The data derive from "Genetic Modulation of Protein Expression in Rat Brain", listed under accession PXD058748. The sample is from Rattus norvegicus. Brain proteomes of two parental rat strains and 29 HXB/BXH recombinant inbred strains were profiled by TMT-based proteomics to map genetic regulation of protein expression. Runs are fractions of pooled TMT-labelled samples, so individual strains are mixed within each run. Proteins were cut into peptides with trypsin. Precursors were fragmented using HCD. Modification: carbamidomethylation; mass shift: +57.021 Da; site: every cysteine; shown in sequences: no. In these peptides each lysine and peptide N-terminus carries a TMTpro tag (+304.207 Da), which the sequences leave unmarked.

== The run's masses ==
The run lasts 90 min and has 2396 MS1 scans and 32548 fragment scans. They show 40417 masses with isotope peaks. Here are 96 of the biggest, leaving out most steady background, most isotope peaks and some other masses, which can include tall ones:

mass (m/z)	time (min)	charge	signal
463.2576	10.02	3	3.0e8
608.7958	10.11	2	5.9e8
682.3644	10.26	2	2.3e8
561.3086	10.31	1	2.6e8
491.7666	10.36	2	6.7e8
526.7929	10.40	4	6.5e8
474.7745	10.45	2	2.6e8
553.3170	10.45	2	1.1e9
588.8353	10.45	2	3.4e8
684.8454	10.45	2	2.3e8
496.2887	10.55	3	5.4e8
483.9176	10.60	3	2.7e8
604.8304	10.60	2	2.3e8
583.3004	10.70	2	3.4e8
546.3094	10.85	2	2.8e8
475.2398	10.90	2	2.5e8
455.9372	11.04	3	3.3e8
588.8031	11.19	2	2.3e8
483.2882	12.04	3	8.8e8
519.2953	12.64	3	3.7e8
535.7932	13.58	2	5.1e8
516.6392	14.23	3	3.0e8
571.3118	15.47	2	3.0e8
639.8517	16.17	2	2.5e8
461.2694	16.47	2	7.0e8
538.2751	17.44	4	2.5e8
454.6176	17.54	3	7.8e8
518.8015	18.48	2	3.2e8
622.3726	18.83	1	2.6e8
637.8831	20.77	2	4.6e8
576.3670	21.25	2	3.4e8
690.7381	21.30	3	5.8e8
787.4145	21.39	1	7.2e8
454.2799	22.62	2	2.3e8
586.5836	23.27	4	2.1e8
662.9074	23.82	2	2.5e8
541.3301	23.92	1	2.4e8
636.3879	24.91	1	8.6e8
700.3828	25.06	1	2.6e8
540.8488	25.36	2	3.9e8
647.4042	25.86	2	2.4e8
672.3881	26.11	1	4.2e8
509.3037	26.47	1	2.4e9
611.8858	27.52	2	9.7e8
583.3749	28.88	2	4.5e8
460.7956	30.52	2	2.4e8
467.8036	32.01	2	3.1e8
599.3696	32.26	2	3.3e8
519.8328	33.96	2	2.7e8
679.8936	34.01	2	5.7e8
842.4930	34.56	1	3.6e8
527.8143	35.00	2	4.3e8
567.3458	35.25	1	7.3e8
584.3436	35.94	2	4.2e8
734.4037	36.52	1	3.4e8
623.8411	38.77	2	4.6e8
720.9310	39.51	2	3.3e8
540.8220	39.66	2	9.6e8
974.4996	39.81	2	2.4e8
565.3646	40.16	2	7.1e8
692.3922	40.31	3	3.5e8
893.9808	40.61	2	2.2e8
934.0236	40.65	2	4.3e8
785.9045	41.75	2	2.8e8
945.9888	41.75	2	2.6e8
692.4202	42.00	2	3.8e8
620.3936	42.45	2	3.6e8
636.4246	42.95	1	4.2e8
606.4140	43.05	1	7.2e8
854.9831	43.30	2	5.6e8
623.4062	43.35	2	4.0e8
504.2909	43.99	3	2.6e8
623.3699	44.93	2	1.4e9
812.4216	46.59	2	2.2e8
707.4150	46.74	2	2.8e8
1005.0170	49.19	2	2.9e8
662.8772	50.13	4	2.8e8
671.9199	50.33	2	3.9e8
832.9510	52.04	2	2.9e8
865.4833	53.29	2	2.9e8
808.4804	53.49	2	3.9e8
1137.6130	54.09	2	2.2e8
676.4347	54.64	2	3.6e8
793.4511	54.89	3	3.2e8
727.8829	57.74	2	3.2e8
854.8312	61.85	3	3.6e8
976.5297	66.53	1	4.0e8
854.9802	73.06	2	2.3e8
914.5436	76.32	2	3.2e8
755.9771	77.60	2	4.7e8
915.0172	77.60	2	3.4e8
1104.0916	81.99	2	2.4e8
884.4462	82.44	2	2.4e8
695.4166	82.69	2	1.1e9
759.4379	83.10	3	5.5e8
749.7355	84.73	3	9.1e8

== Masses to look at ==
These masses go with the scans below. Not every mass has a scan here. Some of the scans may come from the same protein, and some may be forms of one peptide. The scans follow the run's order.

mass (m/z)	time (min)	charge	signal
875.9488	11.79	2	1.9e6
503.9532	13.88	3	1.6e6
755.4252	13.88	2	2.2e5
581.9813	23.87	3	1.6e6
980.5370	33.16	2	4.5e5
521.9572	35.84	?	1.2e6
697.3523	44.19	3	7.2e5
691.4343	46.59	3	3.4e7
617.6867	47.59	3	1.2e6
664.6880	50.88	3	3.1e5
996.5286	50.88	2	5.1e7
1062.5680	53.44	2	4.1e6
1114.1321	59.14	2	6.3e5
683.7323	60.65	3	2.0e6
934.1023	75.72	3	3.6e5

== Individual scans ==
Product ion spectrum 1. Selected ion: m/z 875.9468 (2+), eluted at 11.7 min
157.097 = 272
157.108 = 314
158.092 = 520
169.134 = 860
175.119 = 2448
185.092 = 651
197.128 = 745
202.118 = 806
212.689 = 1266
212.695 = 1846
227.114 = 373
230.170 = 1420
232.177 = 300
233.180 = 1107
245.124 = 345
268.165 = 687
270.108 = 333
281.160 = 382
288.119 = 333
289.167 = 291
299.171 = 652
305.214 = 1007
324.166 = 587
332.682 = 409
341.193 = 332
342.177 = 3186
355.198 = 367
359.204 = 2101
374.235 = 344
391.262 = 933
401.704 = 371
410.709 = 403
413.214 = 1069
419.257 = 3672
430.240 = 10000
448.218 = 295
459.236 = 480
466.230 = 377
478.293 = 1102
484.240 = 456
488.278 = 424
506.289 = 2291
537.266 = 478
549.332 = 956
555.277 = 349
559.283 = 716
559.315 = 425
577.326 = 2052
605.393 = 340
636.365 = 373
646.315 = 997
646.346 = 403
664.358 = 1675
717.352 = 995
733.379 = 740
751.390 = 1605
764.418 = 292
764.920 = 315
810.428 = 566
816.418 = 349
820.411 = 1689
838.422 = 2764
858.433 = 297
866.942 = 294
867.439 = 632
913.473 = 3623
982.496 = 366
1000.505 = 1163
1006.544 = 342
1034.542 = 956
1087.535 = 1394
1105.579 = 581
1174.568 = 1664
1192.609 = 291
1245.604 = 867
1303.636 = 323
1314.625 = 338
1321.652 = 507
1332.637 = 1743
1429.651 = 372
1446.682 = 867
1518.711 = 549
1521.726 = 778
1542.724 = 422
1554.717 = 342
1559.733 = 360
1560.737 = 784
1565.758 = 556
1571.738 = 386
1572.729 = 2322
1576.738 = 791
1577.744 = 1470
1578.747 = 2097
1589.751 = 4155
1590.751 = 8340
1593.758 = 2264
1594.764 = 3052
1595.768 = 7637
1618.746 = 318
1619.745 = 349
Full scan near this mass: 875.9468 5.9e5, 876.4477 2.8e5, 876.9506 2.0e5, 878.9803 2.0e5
Fragment ions:
* 175.119 = y1
* 359.204 = y3
* 430.240 = y4
* 559.283 = y5
* 646.315 = y6
* 717.352 = y7
* 816.418 = y8
* 913.473 = y9
* 1000.505 = y10
* 1087.535 = y11
* 1174.568 = y12
* 1245.604 = y13
* 1332.637 = y14
* 419.257 = b1
* 506.289 = b2
* 577.326 = b3
* 664.358 = b4
* 751.390 = b5
* 838.422 = b6
* 1034.542 = b8
* 1105.579 = b9
* 1192.609 = b10
* 1321.652 = b11
* 157.108 = y1-H2O
* 158.092 = y1-NH3
* 245.124 = y2-NH3
* 341.193 = y3-H2O
* 342.177 = y3-NH3
* 413.214 = y4-NH3
* 982.496 = y10-H2O
* 1314.625 = y14-H2O
* 488.278 = b2-H2O
* 559.315 = b3-H2O
* 646.346 = b4-H2O
* 733.379 = b5-H2O
* 820.411 = b6-H2O
* 1303.636 = b11-H2O
* 391.262 = a1
* 478.293 = a2
* 549.332 = a3
* 636.365 = a4
* 810.428 = a6
* 1006.544 = a8
* 866.942 = prec-H2O++
* 867.439 = prec-NH3++
* 157.097 = int. SP-CO
* 169.134 = int. PV-CO
* 185.092 = int. SP
* 197.128 = int. PV
* 268.165 = int. PVA
* 270.108 = int. ASE-H2O
* 288.119 = int. ASE
* 355.198 = int. SPVA
* 484.240 = int. PVASE
* 555.277 = int. PVASEA
* 305.214 = tag ion
Top candidate: NSASSSPVASEAPSR
Match probability: 99%
Protein: Ubiquitin carboxyl-terminal hydrolase (Mindy2, A0ABK0M6W4)

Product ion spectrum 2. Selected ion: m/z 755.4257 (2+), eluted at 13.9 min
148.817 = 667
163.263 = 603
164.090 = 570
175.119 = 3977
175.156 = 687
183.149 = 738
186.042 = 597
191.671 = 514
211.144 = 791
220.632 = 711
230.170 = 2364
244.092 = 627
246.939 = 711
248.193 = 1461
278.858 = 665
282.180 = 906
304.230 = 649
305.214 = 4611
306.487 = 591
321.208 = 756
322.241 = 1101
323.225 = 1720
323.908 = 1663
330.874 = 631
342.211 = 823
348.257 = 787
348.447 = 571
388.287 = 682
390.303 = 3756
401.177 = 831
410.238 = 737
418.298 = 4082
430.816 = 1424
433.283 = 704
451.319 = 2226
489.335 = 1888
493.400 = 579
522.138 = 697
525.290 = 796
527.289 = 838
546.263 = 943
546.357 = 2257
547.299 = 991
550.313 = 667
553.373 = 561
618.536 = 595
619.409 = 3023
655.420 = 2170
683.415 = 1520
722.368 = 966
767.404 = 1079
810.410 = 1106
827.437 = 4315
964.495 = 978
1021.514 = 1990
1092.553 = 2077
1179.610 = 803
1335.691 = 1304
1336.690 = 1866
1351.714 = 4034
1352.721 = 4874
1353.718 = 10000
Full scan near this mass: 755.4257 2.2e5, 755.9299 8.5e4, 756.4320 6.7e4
Fragment ions:
* 175.119 = y1
* 546.263 = y4
* 827.437 = y7
* 964.495 = y8
* 1021.514 = y9
* 1092.553 = y10
* 418.298 = b1
* 489.335 = b2
* 546.357 = b3
* 683.415 = b4
* 401.177 = y3-NH3
* 810.410 = y7-NH3
* 390.303 = a1
* 655.420 = a4
* 282.180 = int. PLA
* 410.238 = int. PLAQ
* 305.214 = tag ion
Top candidate: IAGHPLAQNER
Match probability: 99%
Protein: RCG36369, isoform CRA_b (rCG_36369, A6IQ98)

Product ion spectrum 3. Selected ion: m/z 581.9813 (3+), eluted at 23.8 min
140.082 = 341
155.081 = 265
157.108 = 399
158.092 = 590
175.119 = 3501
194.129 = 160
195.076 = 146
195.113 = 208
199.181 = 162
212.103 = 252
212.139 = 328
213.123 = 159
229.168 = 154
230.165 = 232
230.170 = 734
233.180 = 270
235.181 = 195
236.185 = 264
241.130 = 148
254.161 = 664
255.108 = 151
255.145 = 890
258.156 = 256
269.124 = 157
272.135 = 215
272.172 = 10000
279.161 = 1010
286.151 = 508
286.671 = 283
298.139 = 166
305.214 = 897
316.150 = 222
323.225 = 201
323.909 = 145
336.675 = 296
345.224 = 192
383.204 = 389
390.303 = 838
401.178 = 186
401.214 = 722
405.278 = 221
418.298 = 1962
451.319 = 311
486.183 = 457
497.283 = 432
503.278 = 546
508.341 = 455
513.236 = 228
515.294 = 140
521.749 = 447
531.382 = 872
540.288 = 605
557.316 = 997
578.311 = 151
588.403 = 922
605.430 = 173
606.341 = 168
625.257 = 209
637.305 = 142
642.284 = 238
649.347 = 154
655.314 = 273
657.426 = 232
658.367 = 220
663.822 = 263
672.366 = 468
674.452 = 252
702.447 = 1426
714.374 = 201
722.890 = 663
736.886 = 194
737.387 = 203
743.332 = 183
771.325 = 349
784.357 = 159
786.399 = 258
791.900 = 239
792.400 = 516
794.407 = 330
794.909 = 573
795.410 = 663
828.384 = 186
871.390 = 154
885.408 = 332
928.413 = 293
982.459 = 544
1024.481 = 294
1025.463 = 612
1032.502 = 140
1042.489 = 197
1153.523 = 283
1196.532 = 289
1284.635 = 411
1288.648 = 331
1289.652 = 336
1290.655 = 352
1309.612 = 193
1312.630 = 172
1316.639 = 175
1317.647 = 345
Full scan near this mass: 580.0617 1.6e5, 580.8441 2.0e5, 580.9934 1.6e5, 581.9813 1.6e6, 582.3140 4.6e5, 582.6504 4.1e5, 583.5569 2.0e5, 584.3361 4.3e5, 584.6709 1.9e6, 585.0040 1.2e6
Fragment ions:
* 175.119 = y1
* 272.172 = y2
* 401.214 = y3
* 557.316 = y4
* 279.161 = y4++
* 336.675 = y5++
* 1042.489 = y9
* 521.749 = y9++
* 663.822 = y12++
* 418.298 = b1
* 531.382 = b2
* 588.403 = b3
* 702.447 = b4
* 672.366 = b10++
* 736.886 = b11++
* 157.108 = y1-H2O
* 158.092 = y1-NH3
* 254.161 = y2-H2O
* 255.145 = y2-NH3
* 383.204 = y3-H2O
* 540.288 = y4-NH3
* 655.314 = y5-NH3
* 784.357 = y6-NH3
* 871.390 = y7-NH3
* 928.413 = y8-NH3
* 1024.481 = y9-H2O
* 1025.463 = y9-NH3
* 513.236 = y9-NH3++
* 1196.532 = y11-NH3
* 1309.612 = y12-NH3
* 390.303 = a1
* 674.452 = a4
* 155.081 = int. PG
* 212.103 = int. NP
* 258.156 = int. RE-CO
* 269.124 = int. GNP
* 272.135 = int. DR
* 286.151 = int. RE
* 401.178 = int. EDR
* 486.183 = int. PGSED
* 642.284 = int. PGSEDR
* 305.214 = tag ion
* 737.387 = b11++ iso1
Top candidate: LLGNPGSEDREPR
Match probability: 99%
Protein: (3R)-3-hydroxyacyl-CoA dehydrogenase (Hsd17b8, Q6MGB5)

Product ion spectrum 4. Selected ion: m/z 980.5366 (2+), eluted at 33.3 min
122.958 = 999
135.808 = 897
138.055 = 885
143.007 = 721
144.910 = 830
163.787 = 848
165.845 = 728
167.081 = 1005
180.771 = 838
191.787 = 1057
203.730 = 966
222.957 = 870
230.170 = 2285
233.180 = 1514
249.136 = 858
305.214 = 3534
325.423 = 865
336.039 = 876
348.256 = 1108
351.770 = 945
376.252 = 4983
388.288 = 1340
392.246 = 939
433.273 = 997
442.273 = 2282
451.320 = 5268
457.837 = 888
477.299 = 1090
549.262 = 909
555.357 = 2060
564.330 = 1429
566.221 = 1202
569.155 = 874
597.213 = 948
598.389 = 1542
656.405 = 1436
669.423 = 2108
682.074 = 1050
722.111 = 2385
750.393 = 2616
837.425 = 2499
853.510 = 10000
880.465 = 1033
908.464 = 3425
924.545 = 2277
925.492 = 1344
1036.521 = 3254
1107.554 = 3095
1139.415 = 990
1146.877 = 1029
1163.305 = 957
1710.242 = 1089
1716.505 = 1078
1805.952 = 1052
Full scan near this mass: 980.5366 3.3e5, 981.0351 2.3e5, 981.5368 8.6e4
Fragment ions:
* 451.320 = y1
* 598.389 = y2
* 669.423 = y3
* 853.510 = y5
* 924.545 = y6
* 376.252 = b1
* 477.299 = b2
* 564.330 = b3
* 750.393 = b5
* 837.425 = b6
* 908.464 = b7
* 1036.521 = b8
* 1107.554 = b9
* 348.256 = a1
* 880.465 = a7
* 305.214 = tag ion
Top candidate: ATSGESAQAPSAFK
Match probability: 99%
Protein: Microtubule-associated protein 2 (Map2, P15146)

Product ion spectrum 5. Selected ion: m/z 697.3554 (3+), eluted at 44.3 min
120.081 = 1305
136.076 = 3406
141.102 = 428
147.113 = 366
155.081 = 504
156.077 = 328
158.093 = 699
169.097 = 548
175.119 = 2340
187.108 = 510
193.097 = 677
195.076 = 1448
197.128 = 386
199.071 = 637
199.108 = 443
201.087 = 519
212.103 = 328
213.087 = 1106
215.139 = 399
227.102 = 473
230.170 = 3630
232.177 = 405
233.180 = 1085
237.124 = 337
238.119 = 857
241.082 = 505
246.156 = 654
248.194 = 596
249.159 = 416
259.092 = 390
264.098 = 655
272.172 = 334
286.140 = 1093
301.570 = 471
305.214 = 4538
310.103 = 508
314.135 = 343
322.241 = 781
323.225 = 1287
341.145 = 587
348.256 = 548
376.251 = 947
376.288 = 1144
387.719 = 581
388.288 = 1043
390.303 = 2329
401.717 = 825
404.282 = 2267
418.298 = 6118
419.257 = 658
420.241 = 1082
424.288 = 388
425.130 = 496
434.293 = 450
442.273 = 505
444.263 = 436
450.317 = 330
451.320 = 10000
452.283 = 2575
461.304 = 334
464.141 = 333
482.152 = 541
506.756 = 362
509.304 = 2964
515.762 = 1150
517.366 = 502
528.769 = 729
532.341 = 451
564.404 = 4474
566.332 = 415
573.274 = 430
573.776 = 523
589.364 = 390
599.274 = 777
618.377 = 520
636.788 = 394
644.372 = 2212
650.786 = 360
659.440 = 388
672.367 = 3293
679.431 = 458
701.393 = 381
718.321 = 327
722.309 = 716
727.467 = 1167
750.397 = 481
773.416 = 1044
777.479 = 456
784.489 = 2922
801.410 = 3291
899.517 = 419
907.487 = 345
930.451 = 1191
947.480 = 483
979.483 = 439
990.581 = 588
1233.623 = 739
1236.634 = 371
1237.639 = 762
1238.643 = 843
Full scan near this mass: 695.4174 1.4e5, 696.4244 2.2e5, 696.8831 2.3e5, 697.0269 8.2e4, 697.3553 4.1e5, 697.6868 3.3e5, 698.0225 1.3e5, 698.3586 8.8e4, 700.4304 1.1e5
Fragment ions:
* 451.320 = y1
* 564.404 = y2
* 727.467 = y3
* 784.489 = y4
* 452.283 = b1
* 509.304 = b2
* 672.367 = b3
* 801.410 = b4
* 930.451 = b5
* 434.293 = y1-NH3
* 424.288 = a1
* 644.372 = a3
* 773.416 = a4
* 120.081 = immonium F
* 136.076 = immonium Y
* 305.214 = tag ion
Top candidate: FGYEEM[Oxidation]DNGYLK
Match probability: 90%
Protein: Peroxisomal acyl-coenzyme A oxidase 1 (Acox1, P07872)

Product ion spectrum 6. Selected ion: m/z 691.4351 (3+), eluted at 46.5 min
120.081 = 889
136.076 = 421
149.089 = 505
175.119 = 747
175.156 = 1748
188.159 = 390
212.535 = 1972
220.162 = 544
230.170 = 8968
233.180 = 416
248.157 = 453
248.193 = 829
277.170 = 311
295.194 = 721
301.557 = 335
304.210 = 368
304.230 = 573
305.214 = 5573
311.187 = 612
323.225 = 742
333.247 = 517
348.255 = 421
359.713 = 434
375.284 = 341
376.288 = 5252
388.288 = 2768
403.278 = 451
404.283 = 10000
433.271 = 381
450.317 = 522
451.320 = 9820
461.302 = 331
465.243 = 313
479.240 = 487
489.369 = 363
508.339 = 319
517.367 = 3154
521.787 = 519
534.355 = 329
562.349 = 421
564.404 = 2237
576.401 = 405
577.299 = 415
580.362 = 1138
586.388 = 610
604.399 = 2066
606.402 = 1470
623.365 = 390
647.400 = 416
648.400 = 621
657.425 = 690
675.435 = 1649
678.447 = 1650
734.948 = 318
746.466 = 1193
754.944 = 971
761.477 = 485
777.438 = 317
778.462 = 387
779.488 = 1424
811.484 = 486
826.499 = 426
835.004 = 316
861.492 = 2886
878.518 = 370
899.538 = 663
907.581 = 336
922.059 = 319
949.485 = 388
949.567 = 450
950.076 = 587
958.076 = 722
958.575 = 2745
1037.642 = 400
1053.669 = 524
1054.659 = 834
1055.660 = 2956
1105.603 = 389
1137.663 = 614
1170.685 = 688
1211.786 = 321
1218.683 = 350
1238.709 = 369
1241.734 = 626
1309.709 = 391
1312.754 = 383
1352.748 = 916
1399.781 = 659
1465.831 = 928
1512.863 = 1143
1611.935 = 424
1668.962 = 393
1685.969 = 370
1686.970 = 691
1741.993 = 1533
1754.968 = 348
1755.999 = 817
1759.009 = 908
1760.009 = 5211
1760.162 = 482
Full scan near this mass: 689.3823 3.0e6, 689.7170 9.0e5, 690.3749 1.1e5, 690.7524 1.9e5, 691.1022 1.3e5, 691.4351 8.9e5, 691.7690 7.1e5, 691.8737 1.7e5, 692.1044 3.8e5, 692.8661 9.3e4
Fragment ions:
* 451.320 = y1
* 564.404 = y2
* 678.447 = y3
* 779.488 = y4
* 1211.786 = y5
* 606.402 = y5++
* 734.948 = y8++
* 778.462 = y9++
* 835.004 = y10++
* 404.283 = b1
* 517.367 = b2
* 604.399 = b3
* 675.435 = b4
* 746.466 = b5
* 861.492 = b6
* 647.400 = b7++
* 754.944 = b9++
* 811.484 = b10++
* 761.477 = y4-H2O
* 826.499 = y10-NH3++
* 586.388 = b3-H2O
* 657.425 = b4-H2O
* 376.288 = a1
* 489.369 = a2
* 576.401 = a3
* 534.355 = int. KT
* 648.400 = int. KTN
* 305.214 = tag ion
Top candidate: VLSAADKTNIK
Match probability: 99%
Protein: a variant or close relative of Hemoglobin subunit alpha-1/2 (Hba1, P01946)

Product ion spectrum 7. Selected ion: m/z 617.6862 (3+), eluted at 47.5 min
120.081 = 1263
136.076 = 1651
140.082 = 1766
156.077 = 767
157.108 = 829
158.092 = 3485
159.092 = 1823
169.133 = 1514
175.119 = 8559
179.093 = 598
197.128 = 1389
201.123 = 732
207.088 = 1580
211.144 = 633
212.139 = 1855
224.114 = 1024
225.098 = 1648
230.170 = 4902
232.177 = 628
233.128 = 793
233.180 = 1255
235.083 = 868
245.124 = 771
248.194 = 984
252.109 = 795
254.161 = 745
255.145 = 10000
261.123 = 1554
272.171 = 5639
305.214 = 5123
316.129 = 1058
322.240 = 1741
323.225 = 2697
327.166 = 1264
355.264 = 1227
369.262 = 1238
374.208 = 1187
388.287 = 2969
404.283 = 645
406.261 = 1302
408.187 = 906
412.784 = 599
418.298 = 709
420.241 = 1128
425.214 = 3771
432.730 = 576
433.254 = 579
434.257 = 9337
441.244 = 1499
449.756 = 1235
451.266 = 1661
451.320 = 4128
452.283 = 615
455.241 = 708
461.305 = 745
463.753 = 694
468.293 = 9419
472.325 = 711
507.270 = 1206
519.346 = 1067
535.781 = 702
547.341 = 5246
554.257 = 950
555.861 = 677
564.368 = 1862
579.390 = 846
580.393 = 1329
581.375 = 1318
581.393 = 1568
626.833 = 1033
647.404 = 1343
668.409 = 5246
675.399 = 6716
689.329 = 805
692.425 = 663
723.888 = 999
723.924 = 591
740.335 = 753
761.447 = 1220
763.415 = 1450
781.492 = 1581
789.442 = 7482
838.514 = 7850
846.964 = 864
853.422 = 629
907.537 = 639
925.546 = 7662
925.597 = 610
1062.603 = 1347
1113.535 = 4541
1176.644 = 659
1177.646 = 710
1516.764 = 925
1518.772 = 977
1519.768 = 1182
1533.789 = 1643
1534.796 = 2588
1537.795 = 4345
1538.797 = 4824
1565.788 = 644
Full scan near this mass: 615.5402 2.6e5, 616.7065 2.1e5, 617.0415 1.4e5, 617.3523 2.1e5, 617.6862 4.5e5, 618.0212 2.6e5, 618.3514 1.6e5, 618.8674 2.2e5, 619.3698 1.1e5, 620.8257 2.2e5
Fragment ions:
* 175.119 = y1
* 272.171 = y2
* 468.293 = y4
* 581.375 = y5
* 668.409 = y6
* 781.492 = y7
* 838.514 = y8
* 925.546 = y9
* 1062.603 = y10
* 1176.644 = y11
* 434.257 = b1
* 547.341 = b2
* 675.399 = b3
* 789.442 = b4
* 463.753 = b5++
* 507.270 = b6++
* 535.781 = b7++
* 157.108 = y1-H2O
* 158.092 = y1-NH3
* 254.161 = y2-H2O
* 255.145 = y2-NH3
* 451.266 = y4-NH3
* 907.537 = y9-H2O
* 455.241 = b5-NH3++
* 626.833 = b9-H2O++
* 406.261 = a1
* 519.346 = a2
* 647.404 = a3
* 761.447 = a4
* 169.133 = int. PV-CO
* 197.128 = int. PV
* 201.123 = int. LS
* 207.088 = int. HS-H2O
* 211.144 = int. IP
* 224.114 = int. NH-CO
* 225.098 = int. HS
* 252.109 = int. NH
* 305.214 = tag ion
* 1177.646 = y11 iso1
Top candidate: ELQNHSGLSIPVPR
Match probability: 99%
Protein: Chromodomain-helicase-DNA-binding protein 8 (Chd8, Q9JIX5)

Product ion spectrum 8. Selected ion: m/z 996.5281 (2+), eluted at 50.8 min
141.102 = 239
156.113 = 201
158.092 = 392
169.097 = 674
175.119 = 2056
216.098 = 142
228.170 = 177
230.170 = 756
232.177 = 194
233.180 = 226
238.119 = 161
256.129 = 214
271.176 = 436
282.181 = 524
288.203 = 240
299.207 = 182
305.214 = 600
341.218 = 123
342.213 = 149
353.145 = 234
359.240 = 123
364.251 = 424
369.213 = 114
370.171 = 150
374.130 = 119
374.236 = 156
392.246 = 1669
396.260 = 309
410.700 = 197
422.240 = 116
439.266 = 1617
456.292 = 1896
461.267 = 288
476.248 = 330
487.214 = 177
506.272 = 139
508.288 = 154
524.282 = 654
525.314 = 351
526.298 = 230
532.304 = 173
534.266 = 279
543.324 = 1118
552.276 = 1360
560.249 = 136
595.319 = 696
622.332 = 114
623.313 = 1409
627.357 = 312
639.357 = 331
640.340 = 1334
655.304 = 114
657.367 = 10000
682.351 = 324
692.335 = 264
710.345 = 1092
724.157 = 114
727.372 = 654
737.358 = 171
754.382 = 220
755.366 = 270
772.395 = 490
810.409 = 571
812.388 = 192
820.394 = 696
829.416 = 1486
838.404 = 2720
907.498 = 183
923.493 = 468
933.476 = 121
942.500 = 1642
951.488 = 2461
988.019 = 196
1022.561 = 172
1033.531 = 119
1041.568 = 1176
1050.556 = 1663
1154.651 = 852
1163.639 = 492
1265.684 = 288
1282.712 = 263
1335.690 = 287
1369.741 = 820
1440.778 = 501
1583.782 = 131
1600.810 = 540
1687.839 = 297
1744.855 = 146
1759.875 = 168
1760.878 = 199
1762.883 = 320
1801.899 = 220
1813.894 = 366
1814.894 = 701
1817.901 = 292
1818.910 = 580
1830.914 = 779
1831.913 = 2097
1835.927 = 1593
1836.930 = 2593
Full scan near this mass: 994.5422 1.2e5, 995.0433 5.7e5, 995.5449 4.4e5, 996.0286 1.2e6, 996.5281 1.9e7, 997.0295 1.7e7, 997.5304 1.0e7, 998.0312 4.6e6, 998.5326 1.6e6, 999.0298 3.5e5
Fragment ions:
* 175.119 = y1
* 288.203 = y2
* 359.240 = y3
* 456.292 = y4
* 543.324 = y5
* 657.367 = y6
* 772.395 = y7
* 829.416 = y8
* 942.500 = y9
* 1041.568 = y10
* 1154.651 = y11
* 1282.712 = y12
* 1369.741 = y13
* 1440.778 = y14
* 1600.810 = y15
* 392.246 = b1
* 552.276 = b2
* 623.313 = b3
* 710.345 = b4
* 838.404 = b5
* 951.488 = b6
* 1050.556 = b7
* 1163.639 = b8
* 1335.690 = b10
* 158.092 = y1-NH3
* 271.176 = y2-NH3
* 342.213 = y3-NH3
* 439.266 = y4-NH3
* 525.314 = y5-H2O
* 526.298 = y5-NH3
* 639.357 = y6-H2O
* 640.340 = y6-NH3
* 754.382 = y7-H2O
* 755.366 = y7-NH3
* 812.388 = y8-NH3
* 1265.684 = y12-NH3
* 1583.782 = y15-NH3
* 534.266 = b2-H2O
* 692.335 = b4-H2O
* 820.394 = b5-H2O
* 933.476 = b6-H2O
* 1033.531 = b7-NH3
* 1687.839 = b14-NH3
* 364.251 = a1
* 524.282 = a2
* 595.319 = a3
* 682.351 = a4
* 810.409 = a5
* 923.493 = a6
* 1022.561 = a7
* 988.019 = prec-NH3++
* 141.102 = int. PA-CO
* 169.097 = int. PA
* 216.098 = int. SQ
* 238.119 = int. SPA-H2O
* 256.129 = int. SPA
* 282.181 = int. PAL
* 341.218 = int. QLV
* 369.213 = int. SPAL
* 370.171 = int. NSPA
* 374.130 = int. GDNS
* 305.214 = tag ion
Top candidate: SCASQLVLGDNSPALR
Match probability: 99%
Protein: Aspartate aminotransferase, cytoplasmic (Got1, P13221)

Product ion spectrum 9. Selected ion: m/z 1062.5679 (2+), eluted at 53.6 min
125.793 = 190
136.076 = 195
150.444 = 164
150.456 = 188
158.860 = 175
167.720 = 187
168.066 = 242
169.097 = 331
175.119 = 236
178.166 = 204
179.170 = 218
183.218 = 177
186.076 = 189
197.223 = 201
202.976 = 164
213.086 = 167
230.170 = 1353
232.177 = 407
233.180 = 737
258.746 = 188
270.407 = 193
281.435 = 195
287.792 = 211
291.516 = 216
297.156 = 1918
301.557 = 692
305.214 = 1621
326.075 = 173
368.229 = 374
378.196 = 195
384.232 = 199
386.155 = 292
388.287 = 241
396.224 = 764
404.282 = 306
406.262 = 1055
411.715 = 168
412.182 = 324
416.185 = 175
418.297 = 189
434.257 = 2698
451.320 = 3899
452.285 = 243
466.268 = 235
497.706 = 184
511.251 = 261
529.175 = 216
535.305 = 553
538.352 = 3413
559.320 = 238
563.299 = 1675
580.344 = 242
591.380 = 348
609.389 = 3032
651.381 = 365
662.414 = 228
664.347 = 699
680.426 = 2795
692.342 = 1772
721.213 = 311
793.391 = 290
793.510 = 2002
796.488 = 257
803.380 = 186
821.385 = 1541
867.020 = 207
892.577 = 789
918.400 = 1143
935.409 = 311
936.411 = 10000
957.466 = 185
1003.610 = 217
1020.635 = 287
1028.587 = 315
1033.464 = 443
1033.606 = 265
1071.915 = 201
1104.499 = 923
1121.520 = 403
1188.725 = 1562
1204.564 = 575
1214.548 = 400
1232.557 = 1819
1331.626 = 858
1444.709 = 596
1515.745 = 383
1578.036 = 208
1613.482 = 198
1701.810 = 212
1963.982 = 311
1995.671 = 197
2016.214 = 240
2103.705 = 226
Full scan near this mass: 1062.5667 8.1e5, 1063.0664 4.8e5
Fragment ions:
* 451.320 = y1
* 538.352 = y2
* 609.389 = y3
* 680.426 = y4
* 793.510 = y5
* 892.577 = y6
* 1020.635 = y7
* 1188.725 = y9
* 434.257 = b1
* 563.299 = b2
* 692.342 = b3
* 821.385 = b4
* 936.411 = b5
* 1033.464 = b6
* 1104.499 = b7
* 1232.557 = b8
* 1331.626 = b9
* 1444.709 = b10
* 1515.745 = b11
* 591.380 = y3-H2O
* 662.414 = y4-H2O
* 1003.610 = y7-NH3
* 803.380 = b4-H2O
* 918.400 = b5-H2O
* 1214.548 = b8-H2O
* 406.262 = a1
* 535.305 = a2
* 664.347 = a3
* 793.391 = a4
* 1204.564 = a8
* 169.097 = int. PA
* 213.086 = int. DP
* 297.156 = int. PAQ
* 396.224 = int. PAQV
* 412.182 = int. DPAQ
* 580.344 = int. PAQVLA
* 305.214 = tag ion
Top candidate: EEEEDPAQVLAASK
Match probability: 99%
Protein: Ubiquitin carboxyl-terminal hydrolase (Mindy2, A0ABK0M6W4)

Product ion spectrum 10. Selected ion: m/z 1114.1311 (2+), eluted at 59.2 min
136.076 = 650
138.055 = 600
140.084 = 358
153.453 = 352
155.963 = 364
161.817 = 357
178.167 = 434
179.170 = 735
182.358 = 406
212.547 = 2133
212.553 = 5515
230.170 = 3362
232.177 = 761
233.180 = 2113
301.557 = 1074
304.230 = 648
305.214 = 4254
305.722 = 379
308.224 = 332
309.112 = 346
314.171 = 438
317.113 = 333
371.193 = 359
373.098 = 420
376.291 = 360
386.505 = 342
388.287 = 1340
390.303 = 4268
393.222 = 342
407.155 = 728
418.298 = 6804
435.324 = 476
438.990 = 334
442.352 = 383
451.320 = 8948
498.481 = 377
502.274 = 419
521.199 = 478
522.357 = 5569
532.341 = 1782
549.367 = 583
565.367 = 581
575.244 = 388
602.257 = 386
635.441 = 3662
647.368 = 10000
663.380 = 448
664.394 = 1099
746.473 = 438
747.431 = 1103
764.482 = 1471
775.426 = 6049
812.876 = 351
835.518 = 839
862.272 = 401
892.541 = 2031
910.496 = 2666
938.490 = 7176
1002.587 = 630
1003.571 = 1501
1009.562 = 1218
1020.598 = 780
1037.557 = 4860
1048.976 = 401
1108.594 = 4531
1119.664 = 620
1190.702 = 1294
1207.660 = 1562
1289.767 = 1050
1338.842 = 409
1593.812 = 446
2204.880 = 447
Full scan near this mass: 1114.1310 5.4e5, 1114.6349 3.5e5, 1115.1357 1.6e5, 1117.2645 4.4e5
Fragment ions:
* 451.320 = y1
* 522.357 = y2
* 635.441 = y3
* 764.482 = y4
* 835.518 = y5
* 892.541 = y6
* 1020.598 = y7
* 1119.664 = y8
* 1190.702 = y9
* 1289.767 = y10
* 418.298 = b1
* 532.341 = b2
* 647.368 = b3
* 775.426 = b4
* 938.490 = b5
* 1037.557 = b6
* 1108.594 = b7
* 1207.660 = b8
* 746.473 = y4-H2O
* 1002.587 = y7-H2O
* 1003.571 = y7-NH3
* 390.303 = a1
* 747.431 = a4
* 910.496 = a5
* 1009.562 = a6
* 314.171 = int. AEL
* 371.193 = int. GAEL
* 407.155 = int. DQY
* 521.199 = int. NDQY
* 136.076 = immonium Y
* 305.214 = tag ion
Top candidate: INDQYVAVQGAELAK
Match probability: 99%
Protein: Transmembrane protein 168 (Tmem168, Q5PQM0)

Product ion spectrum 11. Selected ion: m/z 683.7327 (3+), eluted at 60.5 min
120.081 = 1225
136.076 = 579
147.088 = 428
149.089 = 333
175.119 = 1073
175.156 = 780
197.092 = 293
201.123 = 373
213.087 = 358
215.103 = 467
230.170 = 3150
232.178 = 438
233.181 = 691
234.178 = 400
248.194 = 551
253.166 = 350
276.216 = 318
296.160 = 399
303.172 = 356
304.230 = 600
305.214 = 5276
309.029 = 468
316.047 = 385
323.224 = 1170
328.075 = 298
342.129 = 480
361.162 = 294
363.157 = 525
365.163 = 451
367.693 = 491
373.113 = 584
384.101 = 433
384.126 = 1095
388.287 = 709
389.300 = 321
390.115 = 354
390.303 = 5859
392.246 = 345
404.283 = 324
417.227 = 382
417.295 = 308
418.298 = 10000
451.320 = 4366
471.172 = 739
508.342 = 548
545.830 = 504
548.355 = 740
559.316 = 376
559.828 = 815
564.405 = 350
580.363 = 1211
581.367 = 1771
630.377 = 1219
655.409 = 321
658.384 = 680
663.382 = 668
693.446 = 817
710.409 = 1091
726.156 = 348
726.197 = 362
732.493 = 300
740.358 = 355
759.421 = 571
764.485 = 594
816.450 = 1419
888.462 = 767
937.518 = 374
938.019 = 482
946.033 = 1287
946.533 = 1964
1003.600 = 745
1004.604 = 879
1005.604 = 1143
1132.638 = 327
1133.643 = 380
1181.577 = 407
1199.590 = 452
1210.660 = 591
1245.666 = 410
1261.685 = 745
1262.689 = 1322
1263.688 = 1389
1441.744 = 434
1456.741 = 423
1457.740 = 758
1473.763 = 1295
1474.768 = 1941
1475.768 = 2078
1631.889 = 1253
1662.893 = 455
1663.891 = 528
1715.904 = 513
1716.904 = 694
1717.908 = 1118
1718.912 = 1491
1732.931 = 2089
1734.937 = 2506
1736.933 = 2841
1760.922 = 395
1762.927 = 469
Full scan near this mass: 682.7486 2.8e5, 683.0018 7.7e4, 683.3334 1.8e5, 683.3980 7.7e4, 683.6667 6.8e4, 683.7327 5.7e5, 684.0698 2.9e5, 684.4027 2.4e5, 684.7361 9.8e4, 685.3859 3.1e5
Fragment ions:
* 451.320 = y1
* 580.363 = y2
* 693.446 = y3
* 764.485 = y4
* 581.367 = y7++
* 710.409 = y9++
* 1631.889 = y11
* 816.450 = y11++
* 418.298 = b1
* 630.377 = b3
* 759.421 = b4
* 888.462 = b5
* 390.303 = a1
* 342.129 = int. PDE
* 471.172 = int. PDEE
* 740.358 = int. PDEELR
* 305.214 = tag ion
Top candidate: IPDEELRQALEK
Match probability: 99%
Protein: Endophilin-A2 (Sh3gl1, O35964) (or a close relative)

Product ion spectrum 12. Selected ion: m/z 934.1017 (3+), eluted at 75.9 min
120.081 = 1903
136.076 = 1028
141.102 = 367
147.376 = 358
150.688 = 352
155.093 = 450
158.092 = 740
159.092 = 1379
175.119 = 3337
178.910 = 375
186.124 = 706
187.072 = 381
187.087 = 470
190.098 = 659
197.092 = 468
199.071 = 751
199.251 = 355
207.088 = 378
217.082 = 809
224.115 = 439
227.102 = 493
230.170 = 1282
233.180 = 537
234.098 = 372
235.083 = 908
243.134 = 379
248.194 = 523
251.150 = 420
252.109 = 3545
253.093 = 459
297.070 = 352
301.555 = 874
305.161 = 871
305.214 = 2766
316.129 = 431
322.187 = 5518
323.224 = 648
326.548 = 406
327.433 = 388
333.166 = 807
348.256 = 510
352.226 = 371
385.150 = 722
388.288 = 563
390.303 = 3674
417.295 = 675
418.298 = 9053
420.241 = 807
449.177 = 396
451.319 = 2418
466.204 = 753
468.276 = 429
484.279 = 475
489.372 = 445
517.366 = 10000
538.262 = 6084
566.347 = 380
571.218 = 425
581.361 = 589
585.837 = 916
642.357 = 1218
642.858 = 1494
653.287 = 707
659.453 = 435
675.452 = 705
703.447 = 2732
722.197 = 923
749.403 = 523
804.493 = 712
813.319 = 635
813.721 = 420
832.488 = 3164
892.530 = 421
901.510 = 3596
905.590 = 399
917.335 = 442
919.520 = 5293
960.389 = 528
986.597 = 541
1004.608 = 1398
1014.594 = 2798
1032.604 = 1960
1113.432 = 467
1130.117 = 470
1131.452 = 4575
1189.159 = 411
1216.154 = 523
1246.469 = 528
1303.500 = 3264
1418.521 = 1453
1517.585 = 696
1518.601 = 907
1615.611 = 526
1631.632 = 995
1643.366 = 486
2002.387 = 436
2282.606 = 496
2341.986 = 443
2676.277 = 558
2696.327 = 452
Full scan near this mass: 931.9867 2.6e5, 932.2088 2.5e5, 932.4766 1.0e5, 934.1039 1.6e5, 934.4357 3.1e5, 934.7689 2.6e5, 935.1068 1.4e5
Fragment ions:
* 175.119 = y1
* 322.187 = y2
* 538.262 = y4
* 653.287 = y5
* 813.319 = y6
* 960.389 = y7
* 1131.452 = y9
* 1246.469 = y10
* 1303.500 = y11
* 1418.521 = y12
* 1517.585 = y13
* 1631.632 = y14
* 418.298 = b1
* 517.366 = b2
* 703.447 = b3
* 832.488 = b4
* 919.520 = b5
* 1032.604 = b6
* 642.357 = b8++
* 749.403 = b10++
* 158.092 = y1-NH3
* 305.161 = y2-NH3
* 1113.432 = y9-H2O
* 901.510 = b5-H2O
* 1014.594 = b6-H2O
* 390.303 = a1
* 489.372 = a2
* 675.452 = a3
* 804.493 = a4
* 1004.608 = a6
* 199.071 = int. ES-H2O
* 217.082 = int. ES
* 224.115 = int. HN-CO
* 251.150 = int. LH
* 252.109 = int. HN
* 316.129 = int. WE
* 466.204 = int. HNVD
* 120.081 = immonium F
* 159.092 = immonium W
* 305.214 = tag ion
* 642.858 = b8++ iso1
* 1518.601 = y13 iso1
Top candidate: IVWESLHNVDGDGNFCDSEFR
Match probability: 99%
Protein: Ubiquitin carboxyl-terminal hydrolase (Mindy2, A0ABK0M6W4)

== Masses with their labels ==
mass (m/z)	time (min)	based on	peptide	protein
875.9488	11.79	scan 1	NSASSSPVASEAPSR	Mindy2
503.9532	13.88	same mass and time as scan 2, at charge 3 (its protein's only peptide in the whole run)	IAGHPLAQNER	RCG36369, isoform CRA_b (A6IQ98) (rests on one peptide)
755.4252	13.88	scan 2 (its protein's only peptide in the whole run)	IAGHPLAQNER	RCG36369, isoform CRA_b (A6IQ98) (rests on one peptide)
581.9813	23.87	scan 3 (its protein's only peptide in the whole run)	LLGNPGSEDREPR	Hsd17b8 (rests on one peptide)
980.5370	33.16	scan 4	ATSGESAQAPSAFK	Map2
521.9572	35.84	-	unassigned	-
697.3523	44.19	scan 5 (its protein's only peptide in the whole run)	FGYEEM[Oxidation]DNGYLK	Acox1 (rests on one peptide)
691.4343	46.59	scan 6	VLSAADKTNIK	a variant or close relative of Hba1
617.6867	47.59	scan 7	ELQNHSGLSIPVPR	Chd8
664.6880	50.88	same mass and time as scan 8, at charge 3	SCASQLVLGDNSPALR	Got1
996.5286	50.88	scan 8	SCASQLVLGDNSPALR	Got1
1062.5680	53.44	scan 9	EEEEDPAQVLAASK	Mindy2
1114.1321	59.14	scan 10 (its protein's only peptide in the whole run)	INDQYVAVQGAELAK	Tmem168 (rests on one peptide)
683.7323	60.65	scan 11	IPDEELRQALEK	Sh3gl1 (or a close relative)
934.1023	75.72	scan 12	IVWESLHNVDGDGNFCDSEFR	Mindy2

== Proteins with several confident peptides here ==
- Scans 1, 9 and 12: 3 peptides of Ubiquitin carboxyl-terminal hydrolase (Mindy2, A0ABK0M6W4). These scans cover residues 75-89, 197-210 and 450-470 of its 623 residues.